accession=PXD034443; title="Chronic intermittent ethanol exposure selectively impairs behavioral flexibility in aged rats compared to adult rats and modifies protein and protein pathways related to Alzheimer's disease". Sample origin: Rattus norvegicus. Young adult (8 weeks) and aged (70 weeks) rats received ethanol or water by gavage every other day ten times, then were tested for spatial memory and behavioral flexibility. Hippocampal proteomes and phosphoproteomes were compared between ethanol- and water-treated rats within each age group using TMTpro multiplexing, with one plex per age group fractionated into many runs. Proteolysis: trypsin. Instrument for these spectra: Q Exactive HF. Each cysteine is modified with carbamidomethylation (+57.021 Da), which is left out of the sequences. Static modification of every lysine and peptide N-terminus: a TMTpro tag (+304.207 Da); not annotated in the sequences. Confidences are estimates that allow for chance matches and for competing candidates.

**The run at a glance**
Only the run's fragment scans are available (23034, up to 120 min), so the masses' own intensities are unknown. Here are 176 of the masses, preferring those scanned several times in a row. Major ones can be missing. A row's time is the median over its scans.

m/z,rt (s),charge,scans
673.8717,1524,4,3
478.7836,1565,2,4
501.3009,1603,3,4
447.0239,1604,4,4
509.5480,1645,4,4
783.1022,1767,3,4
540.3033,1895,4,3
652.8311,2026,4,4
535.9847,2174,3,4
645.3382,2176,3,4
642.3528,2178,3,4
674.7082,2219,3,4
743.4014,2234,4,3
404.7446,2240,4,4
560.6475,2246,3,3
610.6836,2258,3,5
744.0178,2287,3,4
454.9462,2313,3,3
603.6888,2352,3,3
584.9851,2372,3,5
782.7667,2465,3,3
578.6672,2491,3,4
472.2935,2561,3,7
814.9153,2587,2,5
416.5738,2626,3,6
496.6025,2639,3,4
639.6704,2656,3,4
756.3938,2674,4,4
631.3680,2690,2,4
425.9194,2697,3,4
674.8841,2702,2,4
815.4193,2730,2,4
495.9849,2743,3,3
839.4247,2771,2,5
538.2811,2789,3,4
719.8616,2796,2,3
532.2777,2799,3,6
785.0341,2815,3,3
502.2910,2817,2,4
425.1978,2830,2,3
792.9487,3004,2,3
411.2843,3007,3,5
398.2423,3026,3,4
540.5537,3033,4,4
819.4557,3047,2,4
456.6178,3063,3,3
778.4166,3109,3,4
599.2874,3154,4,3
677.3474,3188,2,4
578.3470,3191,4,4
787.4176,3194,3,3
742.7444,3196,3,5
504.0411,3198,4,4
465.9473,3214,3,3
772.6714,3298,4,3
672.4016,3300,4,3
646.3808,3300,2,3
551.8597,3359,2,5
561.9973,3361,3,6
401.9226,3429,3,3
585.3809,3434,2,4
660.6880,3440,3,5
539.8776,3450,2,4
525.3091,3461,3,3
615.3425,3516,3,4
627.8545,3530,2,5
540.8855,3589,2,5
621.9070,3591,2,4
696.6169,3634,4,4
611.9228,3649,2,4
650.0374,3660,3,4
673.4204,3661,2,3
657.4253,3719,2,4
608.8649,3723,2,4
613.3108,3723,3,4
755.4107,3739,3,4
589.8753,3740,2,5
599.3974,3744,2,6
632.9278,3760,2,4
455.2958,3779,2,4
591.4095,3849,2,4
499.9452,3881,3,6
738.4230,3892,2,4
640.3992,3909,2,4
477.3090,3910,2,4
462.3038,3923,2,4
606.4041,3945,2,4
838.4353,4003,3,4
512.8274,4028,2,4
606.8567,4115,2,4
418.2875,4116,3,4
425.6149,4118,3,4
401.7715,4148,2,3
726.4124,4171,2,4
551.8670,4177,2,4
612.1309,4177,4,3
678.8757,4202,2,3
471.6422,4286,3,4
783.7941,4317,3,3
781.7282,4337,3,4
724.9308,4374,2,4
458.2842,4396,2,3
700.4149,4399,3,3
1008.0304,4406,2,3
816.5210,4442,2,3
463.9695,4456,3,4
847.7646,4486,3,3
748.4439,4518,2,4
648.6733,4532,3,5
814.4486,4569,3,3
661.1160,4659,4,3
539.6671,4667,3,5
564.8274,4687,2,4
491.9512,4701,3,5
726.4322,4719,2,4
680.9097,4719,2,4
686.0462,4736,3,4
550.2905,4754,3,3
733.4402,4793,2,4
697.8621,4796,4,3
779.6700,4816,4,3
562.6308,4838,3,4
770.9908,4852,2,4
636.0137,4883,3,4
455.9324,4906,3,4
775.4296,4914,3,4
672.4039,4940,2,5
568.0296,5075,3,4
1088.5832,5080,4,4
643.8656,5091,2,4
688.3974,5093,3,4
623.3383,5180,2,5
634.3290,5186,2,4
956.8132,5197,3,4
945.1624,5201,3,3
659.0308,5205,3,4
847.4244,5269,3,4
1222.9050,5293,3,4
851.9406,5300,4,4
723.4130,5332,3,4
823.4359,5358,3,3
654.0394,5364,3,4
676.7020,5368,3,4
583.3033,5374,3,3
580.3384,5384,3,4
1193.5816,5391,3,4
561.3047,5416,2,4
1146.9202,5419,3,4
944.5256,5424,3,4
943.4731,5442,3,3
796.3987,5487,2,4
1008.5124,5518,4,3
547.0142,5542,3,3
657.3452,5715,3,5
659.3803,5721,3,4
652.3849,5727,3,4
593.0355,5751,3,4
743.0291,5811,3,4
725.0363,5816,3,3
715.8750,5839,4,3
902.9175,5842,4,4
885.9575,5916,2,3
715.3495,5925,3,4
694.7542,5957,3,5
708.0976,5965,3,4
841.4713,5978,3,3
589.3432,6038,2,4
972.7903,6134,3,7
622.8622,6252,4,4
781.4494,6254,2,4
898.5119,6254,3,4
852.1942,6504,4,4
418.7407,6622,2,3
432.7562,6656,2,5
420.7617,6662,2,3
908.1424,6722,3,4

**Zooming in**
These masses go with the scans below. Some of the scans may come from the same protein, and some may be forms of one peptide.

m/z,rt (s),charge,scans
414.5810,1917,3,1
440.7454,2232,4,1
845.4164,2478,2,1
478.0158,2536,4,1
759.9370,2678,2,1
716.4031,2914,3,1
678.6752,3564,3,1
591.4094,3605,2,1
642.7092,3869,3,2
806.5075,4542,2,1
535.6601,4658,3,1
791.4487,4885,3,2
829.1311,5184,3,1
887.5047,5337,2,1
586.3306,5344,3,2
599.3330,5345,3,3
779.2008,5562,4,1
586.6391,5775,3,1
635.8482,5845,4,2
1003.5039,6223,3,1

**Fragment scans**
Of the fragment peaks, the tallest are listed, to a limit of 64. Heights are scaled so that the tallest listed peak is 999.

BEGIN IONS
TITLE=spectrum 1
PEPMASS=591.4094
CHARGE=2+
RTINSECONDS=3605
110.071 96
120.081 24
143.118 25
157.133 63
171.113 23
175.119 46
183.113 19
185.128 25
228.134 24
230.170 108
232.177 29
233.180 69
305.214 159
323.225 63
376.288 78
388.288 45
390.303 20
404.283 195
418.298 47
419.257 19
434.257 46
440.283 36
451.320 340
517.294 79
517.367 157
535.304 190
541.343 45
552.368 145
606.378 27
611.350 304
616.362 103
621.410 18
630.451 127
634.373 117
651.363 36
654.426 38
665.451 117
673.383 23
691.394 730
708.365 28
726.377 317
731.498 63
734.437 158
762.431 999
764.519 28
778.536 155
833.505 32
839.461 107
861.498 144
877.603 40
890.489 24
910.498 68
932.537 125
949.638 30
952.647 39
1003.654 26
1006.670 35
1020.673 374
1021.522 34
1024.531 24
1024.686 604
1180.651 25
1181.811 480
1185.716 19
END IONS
Sequences that fit: unknown

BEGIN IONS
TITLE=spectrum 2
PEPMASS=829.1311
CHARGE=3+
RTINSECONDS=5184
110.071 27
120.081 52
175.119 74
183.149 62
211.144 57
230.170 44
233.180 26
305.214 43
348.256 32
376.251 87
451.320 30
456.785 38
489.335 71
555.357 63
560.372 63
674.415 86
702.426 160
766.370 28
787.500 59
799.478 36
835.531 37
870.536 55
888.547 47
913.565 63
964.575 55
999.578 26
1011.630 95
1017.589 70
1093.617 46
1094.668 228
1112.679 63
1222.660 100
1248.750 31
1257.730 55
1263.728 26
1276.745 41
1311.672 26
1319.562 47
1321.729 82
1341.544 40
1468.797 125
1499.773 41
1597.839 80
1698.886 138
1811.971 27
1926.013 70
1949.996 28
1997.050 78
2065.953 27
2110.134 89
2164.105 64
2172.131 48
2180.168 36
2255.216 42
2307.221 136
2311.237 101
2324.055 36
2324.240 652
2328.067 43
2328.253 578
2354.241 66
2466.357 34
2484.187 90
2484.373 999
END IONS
Sequences that fit: {"ALANLTEFVEEEEVKR": 0.99}
Assigned peaks: 120.081 = F immonium, 175.119 = y1, 305.214 = intact tag, 348.256 = a1, 376.251 = b1, 489.335 = b2, 560.372 = b3, 674.415 = b4, 787.500 = b5, 835.531 = y4, 870.536 = b6-H2O, 888.547 = b6, 964.575 = y5, 999.578 = b7-H2O, 1017.589 = b7, 1093.617 = y6, 1222.660 = y7, 1263.728 = b9, 1321.729 = y8, 1468.797 = y9, 1597.839 = y10, 1698.886 = y11, 1811.971 = y12, 1926.013 = y13, 1997.050 = y14, 2110.134 = y15

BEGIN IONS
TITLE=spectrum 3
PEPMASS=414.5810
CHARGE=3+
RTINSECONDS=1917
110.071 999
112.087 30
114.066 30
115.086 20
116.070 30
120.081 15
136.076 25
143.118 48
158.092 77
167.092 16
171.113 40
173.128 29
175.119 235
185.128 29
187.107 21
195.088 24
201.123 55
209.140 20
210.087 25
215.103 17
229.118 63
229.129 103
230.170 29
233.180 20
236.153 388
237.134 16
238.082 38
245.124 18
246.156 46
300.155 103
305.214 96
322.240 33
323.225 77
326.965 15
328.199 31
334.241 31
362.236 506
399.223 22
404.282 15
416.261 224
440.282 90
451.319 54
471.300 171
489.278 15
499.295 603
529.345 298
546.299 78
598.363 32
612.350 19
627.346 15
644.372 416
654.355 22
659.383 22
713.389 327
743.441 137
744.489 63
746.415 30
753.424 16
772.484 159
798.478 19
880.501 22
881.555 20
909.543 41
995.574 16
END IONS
Sequences that fit: {"GHVDIAVAR": 0.99}
Assigned peaks: 110.071 = H immonium, 112.087 = R-NH3 immonium, 143.118 = AV-CO internal, 158.092 = y1-NH3, 171.113 = AV internal, 175.119 = y1, 185.128 = IA internal, 187.107 = VD-CO internal, 201.123 = DI-CO internal, 209.140 = HV-CO internal, 215.103 = VD internal, 229.118 = DI internal, 229.129 = y2-NH3, 237.134 = HV internal, 246.156 = y2, 300.155 = DIA internal, 305.214 = intact tag, 328.199 = y3-NH3, 334.241 = a1, 362.236 = b1, 399.223 = VDIA internal, 416.261 = y4, 471.300 = a2, 499.295 = b2, 529.345 = y5, 598.363 = b3, 627.346 = y6-NH3, 644.372 = y6, 713.389 = b4, 743.441 = y7, 880.501 = y8

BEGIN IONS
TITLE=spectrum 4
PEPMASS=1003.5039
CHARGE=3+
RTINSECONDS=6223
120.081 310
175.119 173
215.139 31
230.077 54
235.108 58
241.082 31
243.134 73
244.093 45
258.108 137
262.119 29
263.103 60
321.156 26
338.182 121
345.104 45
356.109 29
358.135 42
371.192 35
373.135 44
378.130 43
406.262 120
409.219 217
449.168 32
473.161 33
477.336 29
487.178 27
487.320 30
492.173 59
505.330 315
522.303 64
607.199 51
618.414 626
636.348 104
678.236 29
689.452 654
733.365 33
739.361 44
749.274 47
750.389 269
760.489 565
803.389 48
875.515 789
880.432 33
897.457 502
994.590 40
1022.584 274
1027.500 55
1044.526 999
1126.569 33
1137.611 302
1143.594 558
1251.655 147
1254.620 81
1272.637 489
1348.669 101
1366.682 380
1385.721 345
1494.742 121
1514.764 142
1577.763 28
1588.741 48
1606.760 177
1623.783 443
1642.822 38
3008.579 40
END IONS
Sequences that fit: {"TVIAADFDNDQELEVFFNNIAYR": 0.99}
Assigned peaks: 120.081 = F immonium, 175.119 = y1, 215.139 = EL-CO internal, 230.077 = DN internal, 235.108 = AY internal, 243.134 = EL internal, 244.093 = DQ internal, 258.108 = QE internal, 262.119 = FN internal, 263.103 = DF internal, 321.156 = y2-NH3, 338.182 = y2, 345.104 = DND internal, 358.135 = NDQ internal, 371.192 = QEL internal, 373.135 = DQE internal, 378.130 = DFD internal, 406.262 = b1, 409.219 = y3, 449.168 = ADFD internal, 473.161 = DNDQ internal, 477.336 = a2, 487.178 = NDQE internal, 487.320 = b2-H2O, 492.173 = DFDN internal, 505.330 = b2, 522.303 = y4, 618.414 = b3, 636.348 = y5, 689.452 = b4, 733.365 = y6-NH3, 750.389 = y6, 760.489 = b5, 875.515 = b6, 880.432 = y7-NH3, 897.457 = y7, 994.590 = a7, 1022.584 = b7, 1027.500 = y8-NH3, 1044.526 = y8, 1126.569 = y9-NH3, 1137.611 = b8, 1143.594 = y9, 1251.655 = b9, 1254.620 = y10-H2O, 1272.637 = y10, 1348.669 = b10-H2O, 1366.682 = b10, 1385.721 = y11, 1494.742 = b11, 1514.764 = y12, 1606.760 = b12-NH3, 1623.783 = b12, 1642.822 = y13

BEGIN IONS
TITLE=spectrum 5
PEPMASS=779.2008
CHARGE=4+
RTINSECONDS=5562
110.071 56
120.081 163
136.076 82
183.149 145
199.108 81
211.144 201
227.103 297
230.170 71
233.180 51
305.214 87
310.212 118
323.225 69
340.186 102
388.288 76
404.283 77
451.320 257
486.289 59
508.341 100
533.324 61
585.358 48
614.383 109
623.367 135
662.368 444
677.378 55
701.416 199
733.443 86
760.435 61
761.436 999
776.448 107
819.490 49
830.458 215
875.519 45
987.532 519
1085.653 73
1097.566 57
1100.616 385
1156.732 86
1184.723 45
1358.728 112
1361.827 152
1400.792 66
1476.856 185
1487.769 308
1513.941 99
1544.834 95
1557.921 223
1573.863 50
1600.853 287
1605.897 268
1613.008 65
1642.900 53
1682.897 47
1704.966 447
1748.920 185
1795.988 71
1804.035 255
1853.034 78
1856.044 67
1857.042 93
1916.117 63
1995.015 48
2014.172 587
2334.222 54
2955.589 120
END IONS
Sequences that fit: {"VEEVPELPLVVEDKVESYK": 0.99}
Assigned peaks: 136.076 = Y immonium, 183.149 = LP-CO internal, 199.108 = PE-CO internal, 211.144 = LP internal, 227.103 = PE internal, 305.214 = intact tag, 310.212 = PLV internal, 340.186 = PEL internal, 404.283 = b1, 451.320 = y1, 533.324 = b2, 614.383 = y2, 662.368 = b3, 677.378 = EDK internal, 701.416 = y3, 733.443 = a4, 761.436 = b4, 776.448 = VEDK internal, 830.458 = y4, 987.532 = b6, 1100.616 = b7, 1361.827 = y6, 1476.856 = y7, 1605.897 = y8, 1704.966 = y9, 1804.035 = y10, 2014.172 = y12

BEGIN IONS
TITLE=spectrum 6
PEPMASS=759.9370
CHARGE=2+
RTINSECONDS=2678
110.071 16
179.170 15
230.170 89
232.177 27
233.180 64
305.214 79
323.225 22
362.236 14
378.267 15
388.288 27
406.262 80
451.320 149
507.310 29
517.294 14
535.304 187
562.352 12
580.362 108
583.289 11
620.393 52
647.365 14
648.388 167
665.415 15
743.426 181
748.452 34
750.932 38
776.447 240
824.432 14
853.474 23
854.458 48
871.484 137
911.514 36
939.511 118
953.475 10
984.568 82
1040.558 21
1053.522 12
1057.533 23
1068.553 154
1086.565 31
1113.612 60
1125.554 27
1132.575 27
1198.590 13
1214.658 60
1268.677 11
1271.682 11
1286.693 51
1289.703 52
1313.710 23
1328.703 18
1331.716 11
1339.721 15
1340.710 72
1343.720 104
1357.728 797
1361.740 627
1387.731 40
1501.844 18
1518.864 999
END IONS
Sequences that fit: {"TEIQYEK": 0.99}
Assigned peaks: 305.214 = intact tag, 378.267 = a1, 406.262 = b1, 451.320 = y1, 507.310 = a2, 517.294 = b2-H2O, 535.304 = b2, 562.352 = y2-H2O, 580.362 = y2, 620.393 = a3, 648.388 = b3, 743.426 = y3, 748.452 = a4, 750.932 = prec-H2O++, 776.447 = b4, 853.474 = y4-H2O, 854.458 = y4-NH3, 871.484 = y4, 911.514 = a5, 939.511 = b5, 984.568 = y5, 1040.558 = a6, 1068.553 = b6, 1113.612 = y6, 1518.864 = prec

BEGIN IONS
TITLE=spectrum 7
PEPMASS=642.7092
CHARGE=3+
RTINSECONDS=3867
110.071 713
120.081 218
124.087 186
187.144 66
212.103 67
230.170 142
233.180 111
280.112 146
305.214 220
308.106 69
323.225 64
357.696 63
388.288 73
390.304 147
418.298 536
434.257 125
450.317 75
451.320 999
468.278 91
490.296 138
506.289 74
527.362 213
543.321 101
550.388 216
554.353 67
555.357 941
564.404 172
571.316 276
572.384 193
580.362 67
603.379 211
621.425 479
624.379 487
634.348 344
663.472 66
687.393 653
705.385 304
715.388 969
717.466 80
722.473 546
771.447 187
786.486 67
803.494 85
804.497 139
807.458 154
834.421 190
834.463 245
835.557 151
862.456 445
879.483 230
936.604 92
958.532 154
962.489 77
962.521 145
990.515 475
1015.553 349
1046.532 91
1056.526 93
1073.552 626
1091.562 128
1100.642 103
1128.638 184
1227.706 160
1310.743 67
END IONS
Sequences that fit: {"LHCFQTLTGIK": 0.99}
Assigned peaks: 110.071 = H immonium, 120.081 = F immonium, 280.112 = CF-CO internal, 305.214 = intact tag, 308.106 = CF internal, 390.304 = a1, 418.298 = b1, 451.320 = y1, 527.362 = a2, 555.357 = b2, 564.404 = y2, 621.425 = y3, 687.393 = a3, 715.388 = b3, 722.473 = y4, 834.463 = a4, 835.557 = y5, 862.456 = b4, 936.604 = y6, 962.521 = a5, 990.515 = b5, 1073.552 = b6-H2O, 1091.562 = b6

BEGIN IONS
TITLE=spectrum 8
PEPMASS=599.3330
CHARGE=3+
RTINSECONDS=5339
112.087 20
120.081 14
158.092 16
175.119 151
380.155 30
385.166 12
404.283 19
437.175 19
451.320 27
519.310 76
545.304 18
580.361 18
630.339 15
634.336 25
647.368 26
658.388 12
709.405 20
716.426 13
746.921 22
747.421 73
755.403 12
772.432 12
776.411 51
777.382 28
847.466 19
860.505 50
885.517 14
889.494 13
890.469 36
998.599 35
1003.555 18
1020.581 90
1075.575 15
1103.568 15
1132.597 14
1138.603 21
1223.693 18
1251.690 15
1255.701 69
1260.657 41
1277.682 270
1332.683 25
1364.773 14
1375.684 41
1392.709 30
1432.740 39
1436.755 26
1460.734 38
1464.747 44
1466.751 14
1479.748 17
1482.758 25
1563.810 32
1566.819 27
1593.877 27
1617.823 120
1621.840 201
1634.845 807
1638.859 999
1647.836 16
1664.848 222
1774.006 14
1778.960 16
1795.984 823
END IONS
Sequences that fit: {"VDQEIINIIQER + a sodium ion in place of a proton (+21.982 Da) (site open)": 0.90}
Assigned peaks: 112.087 = R-NH3 immonium, 158.092 = y1-NH3, 175.119 = y1, 404.283 = b1, 519.310 = b2, 545.304 = y4, 630.339 = b3-NH3, 647.368 = b3, 658.388 = y5, 755.403 = y6-NH3, 772.432 = y6, 885.517 = y7, 998.599 = y8, 1132.597 = y9-NH3, 1138.603 = b7, 1223.693 = a8, 1251.690 = b8, 1260.657 = y10-NH3, 1277.682 = y10, 1364.773 = b9, 1375.684 = y11-NH3, 1392.709 = y11, 1795.984 = prec

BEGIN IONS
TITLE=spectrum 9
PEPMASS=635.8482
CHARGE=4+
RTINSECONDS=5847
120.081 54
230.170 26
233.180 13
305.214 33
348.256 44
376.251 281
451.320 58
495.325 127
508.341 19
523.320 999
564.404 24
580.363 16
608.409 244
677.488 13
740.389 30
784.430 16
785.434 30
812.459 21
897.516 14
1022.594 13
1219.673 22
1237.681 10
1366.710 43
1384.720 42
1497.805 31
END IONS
Sequences that fit: {"FGQFISSTLPTFAVCEK": 0.90}
Assigned peaks: 120.081 = F immonium, 305.214 = intact tag, 451.320 = y1, 580.363 = y2, 740.389 = y3, 784.430 = b4, 897.516 = b5
Looks chimeric with: AHVEAPIAGSM(ox)ILAAILLK, charge 4, m/z 636.39; its peaks: 564.404 = y2, 677.488 = y3, 812.459 = b5, 1022.594 = b7, 1237.681 = b10, 1384.720 = b11, 1497.805 = b12

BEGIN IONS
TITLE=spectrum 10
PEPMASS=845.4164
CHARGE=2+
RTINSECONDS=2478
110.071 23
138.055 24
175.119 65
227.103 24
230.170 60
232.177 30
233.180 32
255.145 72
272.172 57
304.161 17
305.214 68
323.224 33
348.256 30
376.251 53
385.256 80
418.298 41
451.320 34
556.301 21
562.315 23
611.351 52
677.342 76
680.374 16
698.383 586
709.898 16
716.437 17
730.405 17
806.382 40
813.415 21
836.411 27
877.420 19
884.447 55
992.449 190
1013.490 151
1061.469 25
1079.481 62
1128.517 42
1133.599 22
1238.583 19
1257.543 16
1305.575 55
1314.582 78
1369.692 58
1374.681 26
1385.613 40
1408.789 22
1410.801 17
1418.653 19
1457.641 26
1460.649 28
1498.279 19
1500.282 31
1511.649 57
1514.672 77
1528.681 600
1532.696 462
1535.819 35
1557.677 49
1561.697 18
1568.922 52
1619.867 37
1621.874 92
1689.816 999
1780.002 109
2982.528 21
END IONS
Sequences that fit: {"AGEDEADSPELPR": 0.99}
Assigned peaks: 175.119 = y1, 255.145 = y2-NH3, 272.172 = y2, 305.214 = intact tag, 348.256 = a1, 376.251 = b1, 385.256 = y3, 562.315 = b3, 611.351 = y5, 677.342 = b4, 680.374 = y6-H2O, 698.383 = y6, 806.382 = b5, 813.415 = y7, 836.411 = prec-H2O++, 877.420 = b6, 884.447 = y8, 992.449 = b7, 1013.490 = y9, 1061.469 = b8-H2O, 1079.481 = b8, 1128.517 = y10, 1305.575 = b10, 1314.582 = y12, 1418.653 = b11, 1689.816 = prec

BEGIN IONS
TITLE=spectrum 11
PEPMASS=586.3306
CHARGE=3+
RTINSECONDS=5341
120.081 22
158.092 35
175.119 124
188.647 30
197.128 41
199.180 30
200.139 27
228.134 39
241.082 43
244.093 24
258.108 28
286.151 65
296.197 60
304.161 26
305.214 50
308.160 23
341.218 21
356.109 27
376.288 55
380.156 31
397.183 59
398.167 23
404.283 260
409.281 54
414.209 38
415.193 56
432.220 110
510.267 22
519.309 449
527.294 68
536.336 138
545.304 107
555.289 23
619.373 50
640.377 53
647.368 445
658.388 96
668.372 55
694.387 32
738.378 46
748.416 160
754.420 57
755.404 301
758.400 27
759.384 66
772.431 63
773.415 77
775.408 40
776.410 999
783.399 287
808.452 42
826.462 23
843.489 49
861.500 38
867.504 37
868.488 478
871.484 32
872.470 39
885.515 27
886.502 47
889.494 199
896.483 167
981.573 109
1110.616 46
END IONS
Relative to scan 8, the neutral mass is about 39.01 Da lighter. Recurring here: scan 8's b1, b2, b3, y1, y4 and y5.
Sequences that fit: {"VDQEIIN(-nh3)IIQER": 0.70, "none of these": 0.30}
Assigned peaks: 158.092 = y1-NH3, 175.119 = y1, 244.093 = DQ internal, 258.108 = QE internal, 286.151 = y2-H2O, 304.161 = y2, 305.214 = intact tag, 376.288 = a1, 404.283 = b1, 414.209 = y3-H2O, 415.193 = y3-NH3, 432.220 = y3, 519.309 = b2, 527.294 = y4-H2O, 545.304 = y4, 619.373 = a3, 640.377 = y5-H2O, 647.368 = b3, 658.388 = y5, 738.378 = y6-NH3, 748.416 = a4, 755.404 = y6, 758.400 = b4-H2O, 759.384 = b4-NH3, 776.410 = b4, 861.500 = a5, 868.488 = y7, 871.484 = b5-H2O, 872.470 = b5-NH3, 889.494 = b5, 981.573 = y8, 1110.616 = y9

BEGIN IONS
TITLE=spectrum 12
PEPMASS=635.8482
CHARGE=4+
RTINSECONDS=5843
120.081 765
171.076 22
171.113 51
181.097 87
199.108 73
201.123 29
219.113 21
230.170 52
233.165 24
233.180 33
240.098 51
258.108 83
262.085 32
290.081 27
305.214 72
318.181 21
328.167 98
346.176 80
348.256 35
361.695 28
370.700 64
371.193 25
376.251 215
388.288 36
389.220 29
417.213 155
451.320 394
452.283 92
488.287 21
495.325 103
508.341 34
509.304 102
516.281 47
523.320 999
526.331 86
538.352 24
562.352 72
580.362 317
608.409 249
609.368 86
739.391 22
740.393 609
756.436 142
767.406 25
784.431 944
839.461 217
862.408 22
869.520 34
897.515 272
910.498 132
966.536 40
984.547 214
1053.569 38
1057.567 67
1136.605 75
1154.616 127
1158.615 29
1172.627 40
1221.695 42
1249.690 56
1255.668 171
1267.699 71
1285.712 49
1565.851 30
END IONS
Same precursor as scan 9 and at about the same time. The peaks in common include scan 9's b4, b5, y1, y2 and y3.
Sequences that fit: {"FGQFISSTLPTFAVCEK": 0.99}
Assigned peaks: 120.081 = F immonium, 171.113 = AV internal, 181.097 = PT-H2O internal, 199.108 = PT internal, 201.123 = IS internal, 219.113 = FA internal, 262.085 = CE-CO internal, 290.081 = CE internal, 305.214 = intact tag, 318.181 = FAV internal, 328.167 = PTF-H2O internal, 346.176 = PTF internal, 361.695 = y3-H2O++, 370.700 = y3++, 389.220 = QFI internal, 417.213 = PTFA internal, 451.320 = y1, 452.283 = b1, 509.304 = b2, 516.281 = PTFAV internal, 562.352 = y2-H2O, 580.362 = y2, 609.368 = a3, 740.393 = y3, 756.436 = a4, 767.406 = b4-NH3, 784.431 = b4, 839.461 = y4, 869.520 = a5, 897.515 = b5, 910.498 = y5, 966.536 = b6-H2O, 984.547 = b6, 1053.569 = b7-H2O, 1057.567 = y6, 1154.616 = b8-H2O, 1158.615 = y7, 1172.627 = b8, 1255.668 = y8, 1267.699 = b9-H2O, 1285.712 = b9

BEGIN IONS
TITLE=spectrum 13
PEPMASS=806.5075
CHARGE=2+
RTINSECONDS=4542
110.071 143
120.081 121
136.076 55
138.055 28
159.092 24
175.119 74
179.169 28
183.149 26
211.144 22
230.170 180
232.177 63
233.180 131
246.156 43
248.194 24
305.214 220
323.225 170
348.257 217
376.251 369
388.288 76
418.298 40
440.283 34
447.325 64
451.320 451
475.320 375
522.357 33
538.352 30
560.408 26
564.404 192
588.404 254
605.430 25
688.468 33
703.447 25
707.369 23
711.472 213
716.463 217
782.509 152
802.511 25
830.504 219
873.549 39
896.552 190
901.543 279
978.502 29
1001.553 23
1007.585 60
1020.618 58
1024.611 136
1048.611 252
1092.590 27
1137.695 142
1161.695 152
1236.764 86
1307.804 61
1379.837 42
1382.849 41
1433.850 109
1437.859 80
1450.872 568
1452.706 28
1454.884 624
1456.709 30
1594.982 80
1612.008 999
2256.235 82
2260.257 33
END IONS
Sequences that fit: {"AVLQNAFLK": 0.99}
Assigned peaks: 120.081 = F immonium, 305.214 = intact tag, 348.257 = a1, 376.251 = b1, 447.325 = a2, 451.320 = y1, 475.320 = b2, 560.408 = a3, 564.404 = y2, 588.404 = b3, 688.468 = a4, 711.472 = y3, 716.463 = b4, 782.509 = y4, 802.511 = a5, 830.504 = b5, 873.549 = a6, 896.552 = y5, 901.543 = b6, 1007.585 = y6-NH3, 1020.618 = a7, 1024.611 = y6, 1048.611 = b7, 1137.695 = y7, 1161.695 = b8, 1236.764 = y8, 1612.008 = prec

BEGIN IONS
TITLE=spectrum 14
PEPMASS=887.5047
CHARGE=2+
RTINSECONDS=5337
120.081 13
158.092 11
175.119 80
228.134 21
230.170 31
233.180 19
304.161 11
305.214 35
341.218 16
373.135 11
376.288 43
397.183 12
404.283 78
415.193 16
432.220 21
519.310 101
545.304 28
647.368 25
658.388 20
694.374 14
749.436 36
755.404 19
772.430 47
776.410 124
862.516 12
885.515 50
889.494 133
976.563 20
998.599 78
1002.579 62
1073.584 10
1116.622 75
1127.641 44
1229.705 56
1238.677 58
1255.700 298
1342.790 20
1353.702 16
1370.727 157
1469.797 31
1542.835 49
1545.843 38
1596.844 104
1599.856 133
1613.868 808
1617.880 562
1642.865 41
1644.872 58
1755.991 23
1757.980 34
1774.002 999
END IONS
Compared with scan 8, this peptide measures about 21.98 Da lighter. Shared peaks include scan 8's b2, b3, y1, y4, y5, y6, y7 and y8. Shifted by that mass: scan 8's b7 to 1116.622, b8 to 1229.705, b9 to 1342.790, y10 to 1255.700, y11 to 1370.727.
Sequences that fit: {"VDQEIINIIQER": 0.99}
Assigned peaks: 158.092 = y1-NH3, 175.119 = y1, 304.161 = y2, 305.214 = intact tag, 341.218 = IIN internal, 373.135 = DQE internal, 376.288 = a1, 404.283 = b1, 415.193 = y3-NH3, 432.220 = y3, 519.310 = b2, 545.304 = y4, 647.368 = b3, 658.388 = y5, 755.404 = y6-NH3, 772.430 = y6, 776.410 = b4, 885.515 = y7, 889.494 = b5, 998.599 = y8, 1002.579 = b6, 1116.622 = b7, 1127.641 = y9, 1229.705 = b8, 1238.677 = y10-NH3, 1255.700 = y10, 1342.790 = b9, 1353.702 = y11-NH3, 1370.727 = y11, 1774.002 = prec

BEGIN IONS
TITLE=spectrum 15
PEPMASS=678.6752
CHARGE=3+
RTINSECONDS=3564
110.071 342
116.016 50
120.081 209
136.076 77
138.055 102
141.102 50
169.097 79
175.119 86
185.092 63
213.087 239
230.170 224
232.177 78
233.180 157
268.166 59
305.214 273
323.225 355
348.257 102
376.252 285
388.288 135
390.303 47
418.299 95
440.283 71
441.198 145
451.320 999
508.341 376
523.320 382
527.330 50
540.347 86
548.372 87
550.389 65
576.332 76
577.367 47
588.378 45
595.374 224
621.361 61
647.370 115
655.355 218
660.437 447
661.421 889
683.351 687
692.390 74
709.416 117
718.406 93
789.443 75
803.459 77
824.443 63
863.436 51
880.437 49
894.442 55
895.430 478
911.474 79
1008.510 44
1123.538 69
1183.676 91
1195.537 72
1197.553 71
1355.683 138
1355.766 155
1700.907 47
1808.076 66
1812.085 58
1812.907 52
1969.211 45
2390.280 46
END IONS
Sequences that fit: {"AFCPDLDSDNSGK": 0.99}
Assigned peaks: 120.081 = F immonium, 185.092 = PD-CO internal, 213.087 = PD internal, 305.214 = intact tag, 348.257 = a1, 376.252 = b1, 441.198 = PDLD internal, 451.320 = y1, 508.341 = y2, 523.320 = b2, 577.367 = y3-H2O, 595.374 = y3, 655.355 = a3, 683.351 = b3, 692.390 = y4-NH3, 709.416 = y4, 824.443 = y5, 894.442 = y6-NH3, 895.430 = b5, 911.474 = y6, 1008.510 = b6, 1123.538 = b7

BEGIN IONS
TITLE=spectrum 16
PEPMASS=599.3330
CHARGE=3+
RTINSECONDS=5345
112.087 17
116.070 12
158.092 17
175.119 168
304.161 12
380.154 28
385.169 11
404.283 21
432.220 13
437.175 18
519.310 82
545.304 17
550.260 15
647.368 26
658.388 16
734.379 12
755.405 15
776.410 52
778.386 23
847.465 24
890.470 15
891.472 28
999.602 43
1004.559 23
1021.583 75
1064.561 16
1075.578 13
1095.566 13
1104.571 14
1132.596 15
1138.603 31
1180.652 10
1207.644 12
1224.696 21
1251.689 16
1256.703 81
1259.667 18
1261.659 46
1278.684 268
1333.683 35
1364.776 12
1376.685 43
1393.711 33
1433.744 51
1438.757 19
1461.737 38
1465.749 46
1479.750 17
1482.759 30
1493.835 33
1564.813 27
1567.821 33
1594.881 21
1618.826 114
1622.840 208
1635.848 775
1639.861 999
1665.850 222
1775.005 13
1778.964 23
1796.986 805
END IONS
Sequences that fit: {"VDQEIINIIQER and a sodium ion in place of a proton (+21.982 Da), position not fixed by the fragments": 0.40, "none of these": 0.60}
Assigned peaks: 112.087 = R-NH3 immonium, 158.092 = y1-NH3, 175.119 = y1, 304.161 = y2, 404.283 = b1, 432.220 = y3, 519.310 = b2, 545.304 = y4, 647.368 = b3, 658.388 = y5, 755.405 = y6-NH3, 1132.596 = y9-NH3, 1138.603 = b7, 1251.689 = b8, 1259.667 = y10-H2O, 1364.776 = b9

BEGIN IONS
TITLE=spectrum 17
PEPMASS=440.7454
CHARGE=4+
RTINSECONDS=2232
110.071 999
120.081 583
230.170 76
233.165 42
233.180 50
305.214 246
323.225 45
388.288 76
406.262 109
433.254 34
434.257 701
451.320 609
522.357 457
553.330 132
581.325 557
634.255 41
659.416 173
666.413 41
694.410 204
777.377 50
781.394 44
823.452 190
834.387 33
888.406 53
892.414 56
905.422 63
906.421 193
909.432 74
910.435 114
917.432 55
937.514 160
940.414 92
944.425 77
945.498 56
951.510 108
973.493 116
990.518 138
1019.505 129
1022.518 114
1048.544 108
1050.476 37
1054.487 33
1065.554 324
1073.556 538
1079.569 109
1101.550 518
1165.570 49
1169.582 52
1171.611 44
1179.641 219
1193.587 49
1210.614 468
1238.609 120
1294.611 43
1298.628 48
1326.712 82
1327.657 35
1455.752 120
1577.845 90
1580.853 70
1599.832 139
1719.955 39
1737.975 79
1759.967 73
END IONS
Sequences that fit: unassigned

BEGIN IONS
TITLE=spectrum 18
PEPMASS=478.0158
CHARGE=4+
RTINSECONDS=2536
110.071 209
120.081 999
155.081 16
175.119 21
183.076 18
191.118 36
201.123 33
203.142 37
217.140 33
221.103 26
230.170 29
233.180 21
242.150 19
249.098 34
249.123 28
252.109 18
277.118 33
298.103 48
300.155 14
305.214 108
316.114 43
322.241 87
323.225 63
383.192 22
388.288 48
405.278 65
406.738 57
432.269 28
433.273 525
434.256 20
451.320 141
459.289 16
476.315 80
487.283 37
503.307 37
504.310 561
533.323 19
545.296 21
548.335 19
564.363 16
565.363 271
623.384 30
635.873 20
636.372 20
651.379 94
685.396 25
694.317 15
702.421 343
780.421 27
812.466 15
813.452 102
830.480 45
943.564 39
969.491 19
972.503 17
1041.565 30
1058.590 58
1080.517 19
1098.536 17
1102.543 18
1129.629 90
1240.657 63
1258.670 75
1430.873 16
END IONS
Sequences that fit: {"QAFEADIQHNK": 0.99}
Assigned peaks: 110.071 = H immonium, 120.081 = F immonium, 242.150 = IQ internal, 249.123 = FE-CO internal, 252.109 = HN internal, 277.118 = FE internal, 298.103 = EAD-H2O internal, 300.155 = ADI internal, 305.214 = intact tag, 316.114 = EAD internal, 405.278 = a1, 433.273 = b1, 451.320 = y1, 476.315 = a2, 487.283 = b2-NH3, 504.310 = b2, 548.335 = y2-NH3, 565.363 = y2, 623.384 = a3, 651.379 = b3, 685.396 = y3-NH3, 702.421 = y3, 780.421 = b4, 812.466 = y4-H2O, 813.452 = y4-NH3, 830.480 = y4, 943.564 = y5, 1041.565 = y6-NH3, 1058.590 = y6, 1129.629 = y7, 1240.657 = y8-H2O, 1258.670 = y8

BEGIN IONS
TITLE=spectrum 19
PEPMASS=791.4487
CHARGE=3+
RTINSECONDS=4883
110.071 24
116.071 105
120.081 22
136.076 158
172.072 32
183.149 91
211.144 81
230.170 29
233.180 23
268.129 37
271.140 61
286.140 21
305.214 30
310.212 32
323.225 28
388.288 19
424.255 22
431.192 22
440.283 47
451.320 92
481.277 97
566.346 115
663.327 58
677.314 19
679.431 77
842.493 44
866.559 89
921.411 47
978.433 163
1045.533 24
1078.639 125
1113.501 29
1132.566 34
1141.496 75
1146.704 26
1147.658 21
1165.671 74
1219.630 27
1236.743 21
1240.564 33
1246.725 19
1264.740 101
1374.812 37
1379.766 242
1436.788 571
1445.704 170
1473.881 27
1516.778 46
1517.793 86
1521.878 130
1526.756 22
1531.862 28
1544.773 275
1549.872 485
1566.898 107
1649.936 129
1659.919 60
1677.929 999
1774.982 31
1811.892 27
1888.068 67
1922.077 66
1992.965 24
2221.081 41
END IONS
Sequences that fit: {"EKPDSVDGLQPLVNGVP": 0.99}
Assigned peaks: 116.071 = y1, 172.072 = NG internal, 183.149 = PL-CO internal, 211.144 = PL internal, 271.140 = VNG internal, 286.140 = DGL internal, 305.214 = intact tag, 310.212 = PLV internal, 424.255 = PLVN internal, 481.277 = PLVNG internal, 866.559 = b2, 1078.639 = b4, 1147.658 = b5-H2O, 1165.671 = b5, 1236.743 = a6, 1246.725 = b6-H2O, 1264.740 = b6, 1379.766 = b7, 1436.788 = b8, 1521.878 = a9, 1531.862 = b9-H2O, 1549.872 = b9, 1649.936 = a10, 1659.919 = b10-H2O, 1677.929 = b10, 1774.982 = b11, 1888.068 = b12

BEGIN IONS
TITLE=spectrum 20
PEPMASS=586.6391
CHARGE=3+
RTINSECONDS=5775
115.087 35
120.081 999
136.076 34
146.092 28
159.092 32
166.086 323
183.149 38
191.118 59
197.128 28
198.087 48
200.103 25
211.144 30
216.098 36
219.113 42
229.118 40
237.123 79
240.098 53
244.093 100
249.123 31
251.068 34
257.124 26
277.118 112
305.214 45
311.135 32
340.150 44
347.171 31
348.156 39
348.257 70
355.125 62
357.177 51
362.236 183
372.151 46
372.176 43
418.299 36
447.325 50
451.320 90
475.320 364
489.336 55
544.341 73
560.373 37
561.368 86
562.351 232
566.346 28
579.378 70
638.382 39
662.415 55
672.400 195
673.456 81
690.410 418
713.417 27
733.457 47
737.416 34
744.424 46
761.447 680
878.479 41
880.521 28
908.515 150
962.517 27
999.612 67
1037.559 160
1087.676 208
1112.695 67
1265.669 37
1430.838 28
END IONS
Sequences that fit: {"GLSQAFELDQQAF": 0.99}
Assigned peaks: 120.081 = F immonium, 166.086 = y1, 198.087 = SQ-H2O internal, 200.103 = QA internal, 216.098 = SQ internal, 219.113 = y2-H2O, 229.118 = LD internal, 237.123 = y2, 244.093 = DQ internal, 249.123 = FE-CO internal, 257.124 = QQ internal, 277.118 = FE internal, 305.214 = intact tag, 347.171 = y3-H2O, 348.156 = y3-NH3, 357.177 = LDQ internal, 362.236 = b1, 372.151 = DQQ internal, 447.325 = a2, 475.320 = b2, 544.341 = b3-H2O, 562.351 = b3, 662.415 = a4, 672.400 = b4-H2O, 690.410 = b4, 733.457 = a5, 744.424 = b5-NH3, 761.447 = b5, 880.521 = a6, 908.515 = b6, 1037.559 = b7, 1265.669 = b9

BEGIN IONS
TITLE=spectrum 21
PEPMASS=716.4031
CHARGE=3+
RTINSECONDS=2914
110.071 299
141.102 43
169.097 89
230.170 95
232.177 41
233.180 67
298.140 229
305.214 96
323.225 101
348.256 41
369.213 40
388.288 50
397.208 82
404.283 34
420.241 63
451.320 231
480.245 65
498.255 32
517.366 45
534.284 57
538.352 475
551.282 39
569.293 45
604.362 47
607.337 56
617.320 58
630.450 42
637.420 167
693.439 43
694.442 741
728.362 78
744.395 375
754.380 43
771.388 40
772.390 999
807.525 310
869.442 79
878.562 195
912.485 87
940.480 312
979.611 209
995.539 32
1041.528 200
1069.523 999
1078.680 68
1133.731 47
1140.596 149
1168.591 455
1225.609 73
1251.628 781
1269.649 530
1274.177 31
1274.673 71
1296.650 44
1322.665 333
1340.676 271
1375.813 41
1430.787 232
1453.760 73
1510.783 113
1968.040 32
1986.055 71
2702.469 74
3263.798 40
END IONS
Sequences that fit: {"DNTHPAEVTALGVSK": 0.99}
Assigned peaks: 110.071 = H immonium, 141.102 = PA-CO internal, 169.097 = PA internal, 298.140 = PAE internal, 305.214 = intact tag, 397.208 = PAEV internal, 420.241 = b1, 451.320 = y1, 498.255 = PAEVT internal, 534.284 = b2, 538.352 = y2, 569.293 = PAEVTA internal, 604.362 = y9++, 607.337 = a3, 617.320 = b3-H2O, 637.420 = y3, 694.442 = y4, 744.395 = a4, 754.380 = b4-H2O, 772.390 = b4, 807.525 = y5, 869.442 = b5, 878.562 = y6, 912.485 = a6, 940.480 = b6, 979.611 = y7, 1041.528 = a7, 1069.523 = b7, 1078.680 = y8, 1140.596 = a8, 1168.591 = b8, 1251.628 = b9-H2O, 1269.649 = b9, 1322.665 = b10-H2O, 1340.676 = b10, 1375.813 = y11, 1453.760 = b11, 1510.783 = b12

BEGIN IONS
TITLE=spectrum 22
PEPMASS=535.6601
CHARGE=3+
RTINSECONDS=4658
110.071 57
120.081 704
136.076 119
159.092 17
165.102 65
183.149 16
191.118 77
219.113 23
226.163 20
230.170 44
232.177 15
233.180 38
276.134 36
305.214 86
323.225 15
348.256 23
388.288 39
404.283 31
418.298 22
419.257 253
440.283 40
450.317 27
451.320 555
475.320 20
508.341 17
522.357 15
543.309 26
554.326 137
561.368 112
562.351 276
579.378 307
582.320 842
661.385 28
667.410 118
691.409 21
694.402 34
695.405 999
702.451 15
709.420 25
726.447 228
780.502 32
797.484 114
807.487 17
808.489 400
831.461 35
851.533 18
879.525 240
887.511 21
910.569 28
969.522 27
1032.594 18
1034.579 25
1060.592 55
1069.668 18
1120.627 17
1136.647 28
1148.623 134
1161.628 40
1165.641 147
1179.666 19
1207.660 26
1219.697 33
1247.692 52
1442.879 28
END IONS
Sequences that fit: {"NYLLAFQK": 0.99}
Assigned peaks: 120.081 = F immonium, 136.076 = Y immonium, 191.118 = AF-CO internal, 219.113 = AF internal, 226.163 = y1++, 276.134 = FQ internal, 305.214 = intact tag, 419.257 = b1, 451.320 = y1, 554.326 = a2, 561.368 = y2-H2O, 562.351 = y2-NH3, 579.378 = y2, 582.320 = b2, 667.410 = a3, 695.405 = b3, 709.420 = y3-NH3, 726.447 = y3, 797.484 = y4, 808.489 = b4, 851.533 = a5, 879.525 = b5, 910.569 = y5, 1136.647 = b7-H2O

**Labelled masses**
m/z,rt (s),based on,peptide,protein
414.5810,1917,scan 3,GHVDIAVAR,Wdfy3
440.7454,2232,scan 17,unknown,-
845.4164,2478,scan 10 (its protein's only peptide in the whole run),AGEDEADSPELPR,Fdx2 (rests on one peptide)
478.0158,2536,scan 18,QAFEADIQHNK,Mpp3
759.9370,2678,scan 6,TEIQYEK,Wdfy3
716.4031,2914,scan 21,DNTHPAEVTALGVSK,Wdfy3
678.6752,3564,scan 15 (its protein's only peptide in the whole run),AFCPDLDSDNSGK,Slc39a6 (rests on one peptide)
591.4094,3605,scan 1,unknown,-
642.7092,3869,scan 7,LHCFQTLTGIK,Trappc4
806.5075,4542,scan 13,AVLQNAFLK,Wdfy3
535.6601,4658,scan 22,NYLLAFQK,Wdfy3
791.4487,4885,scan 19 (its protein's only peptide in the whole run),EKPDSVDGLQPLVNGVP,Fmr1 (rests on one peptide)
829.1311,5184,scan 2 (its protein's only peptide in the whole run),ALANLTEFVEEEEVKR,Ptpdc1 (rests on one peptide)
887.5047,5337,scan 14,VDQEIINIIQER,Ndufb10
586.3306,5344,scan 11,VDQEIIN(-nh3)IIQER (uncertain),"Ndufb10, if the peptide is right"
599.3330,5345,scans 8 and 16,VDQEIINIIQER with a sodium ion in place of a proton (+21.982 Da); the site is not settled,Ndufb10
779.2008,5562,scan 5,VEEVPELPLVVEDKVESYK,Rpl4
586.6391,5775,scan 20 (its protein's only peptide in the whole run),GLSQAFELDQQAF,Snx18 (rests on one peptide)
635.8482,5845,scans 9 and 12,FGQFISSTLPTFAVCEK,Wdfy3
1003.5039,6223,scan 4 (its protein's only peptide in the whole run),TVIAADFDNDQELEVFFNNIAYR,Crtac1 (rests on one peptide)

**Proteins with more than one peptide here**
- Scans 3, 6, 9, 12, 13, 21 and 22: 6 peptides of WD repeat and FYVE domain-containing protein 3 (Wdfy3, A0A8I6A7K7). These scans cover residues 385-393, 708-714, 1586-1602, 2229-2237, 2639-2646 and 3405-3419 of its 3525 residues.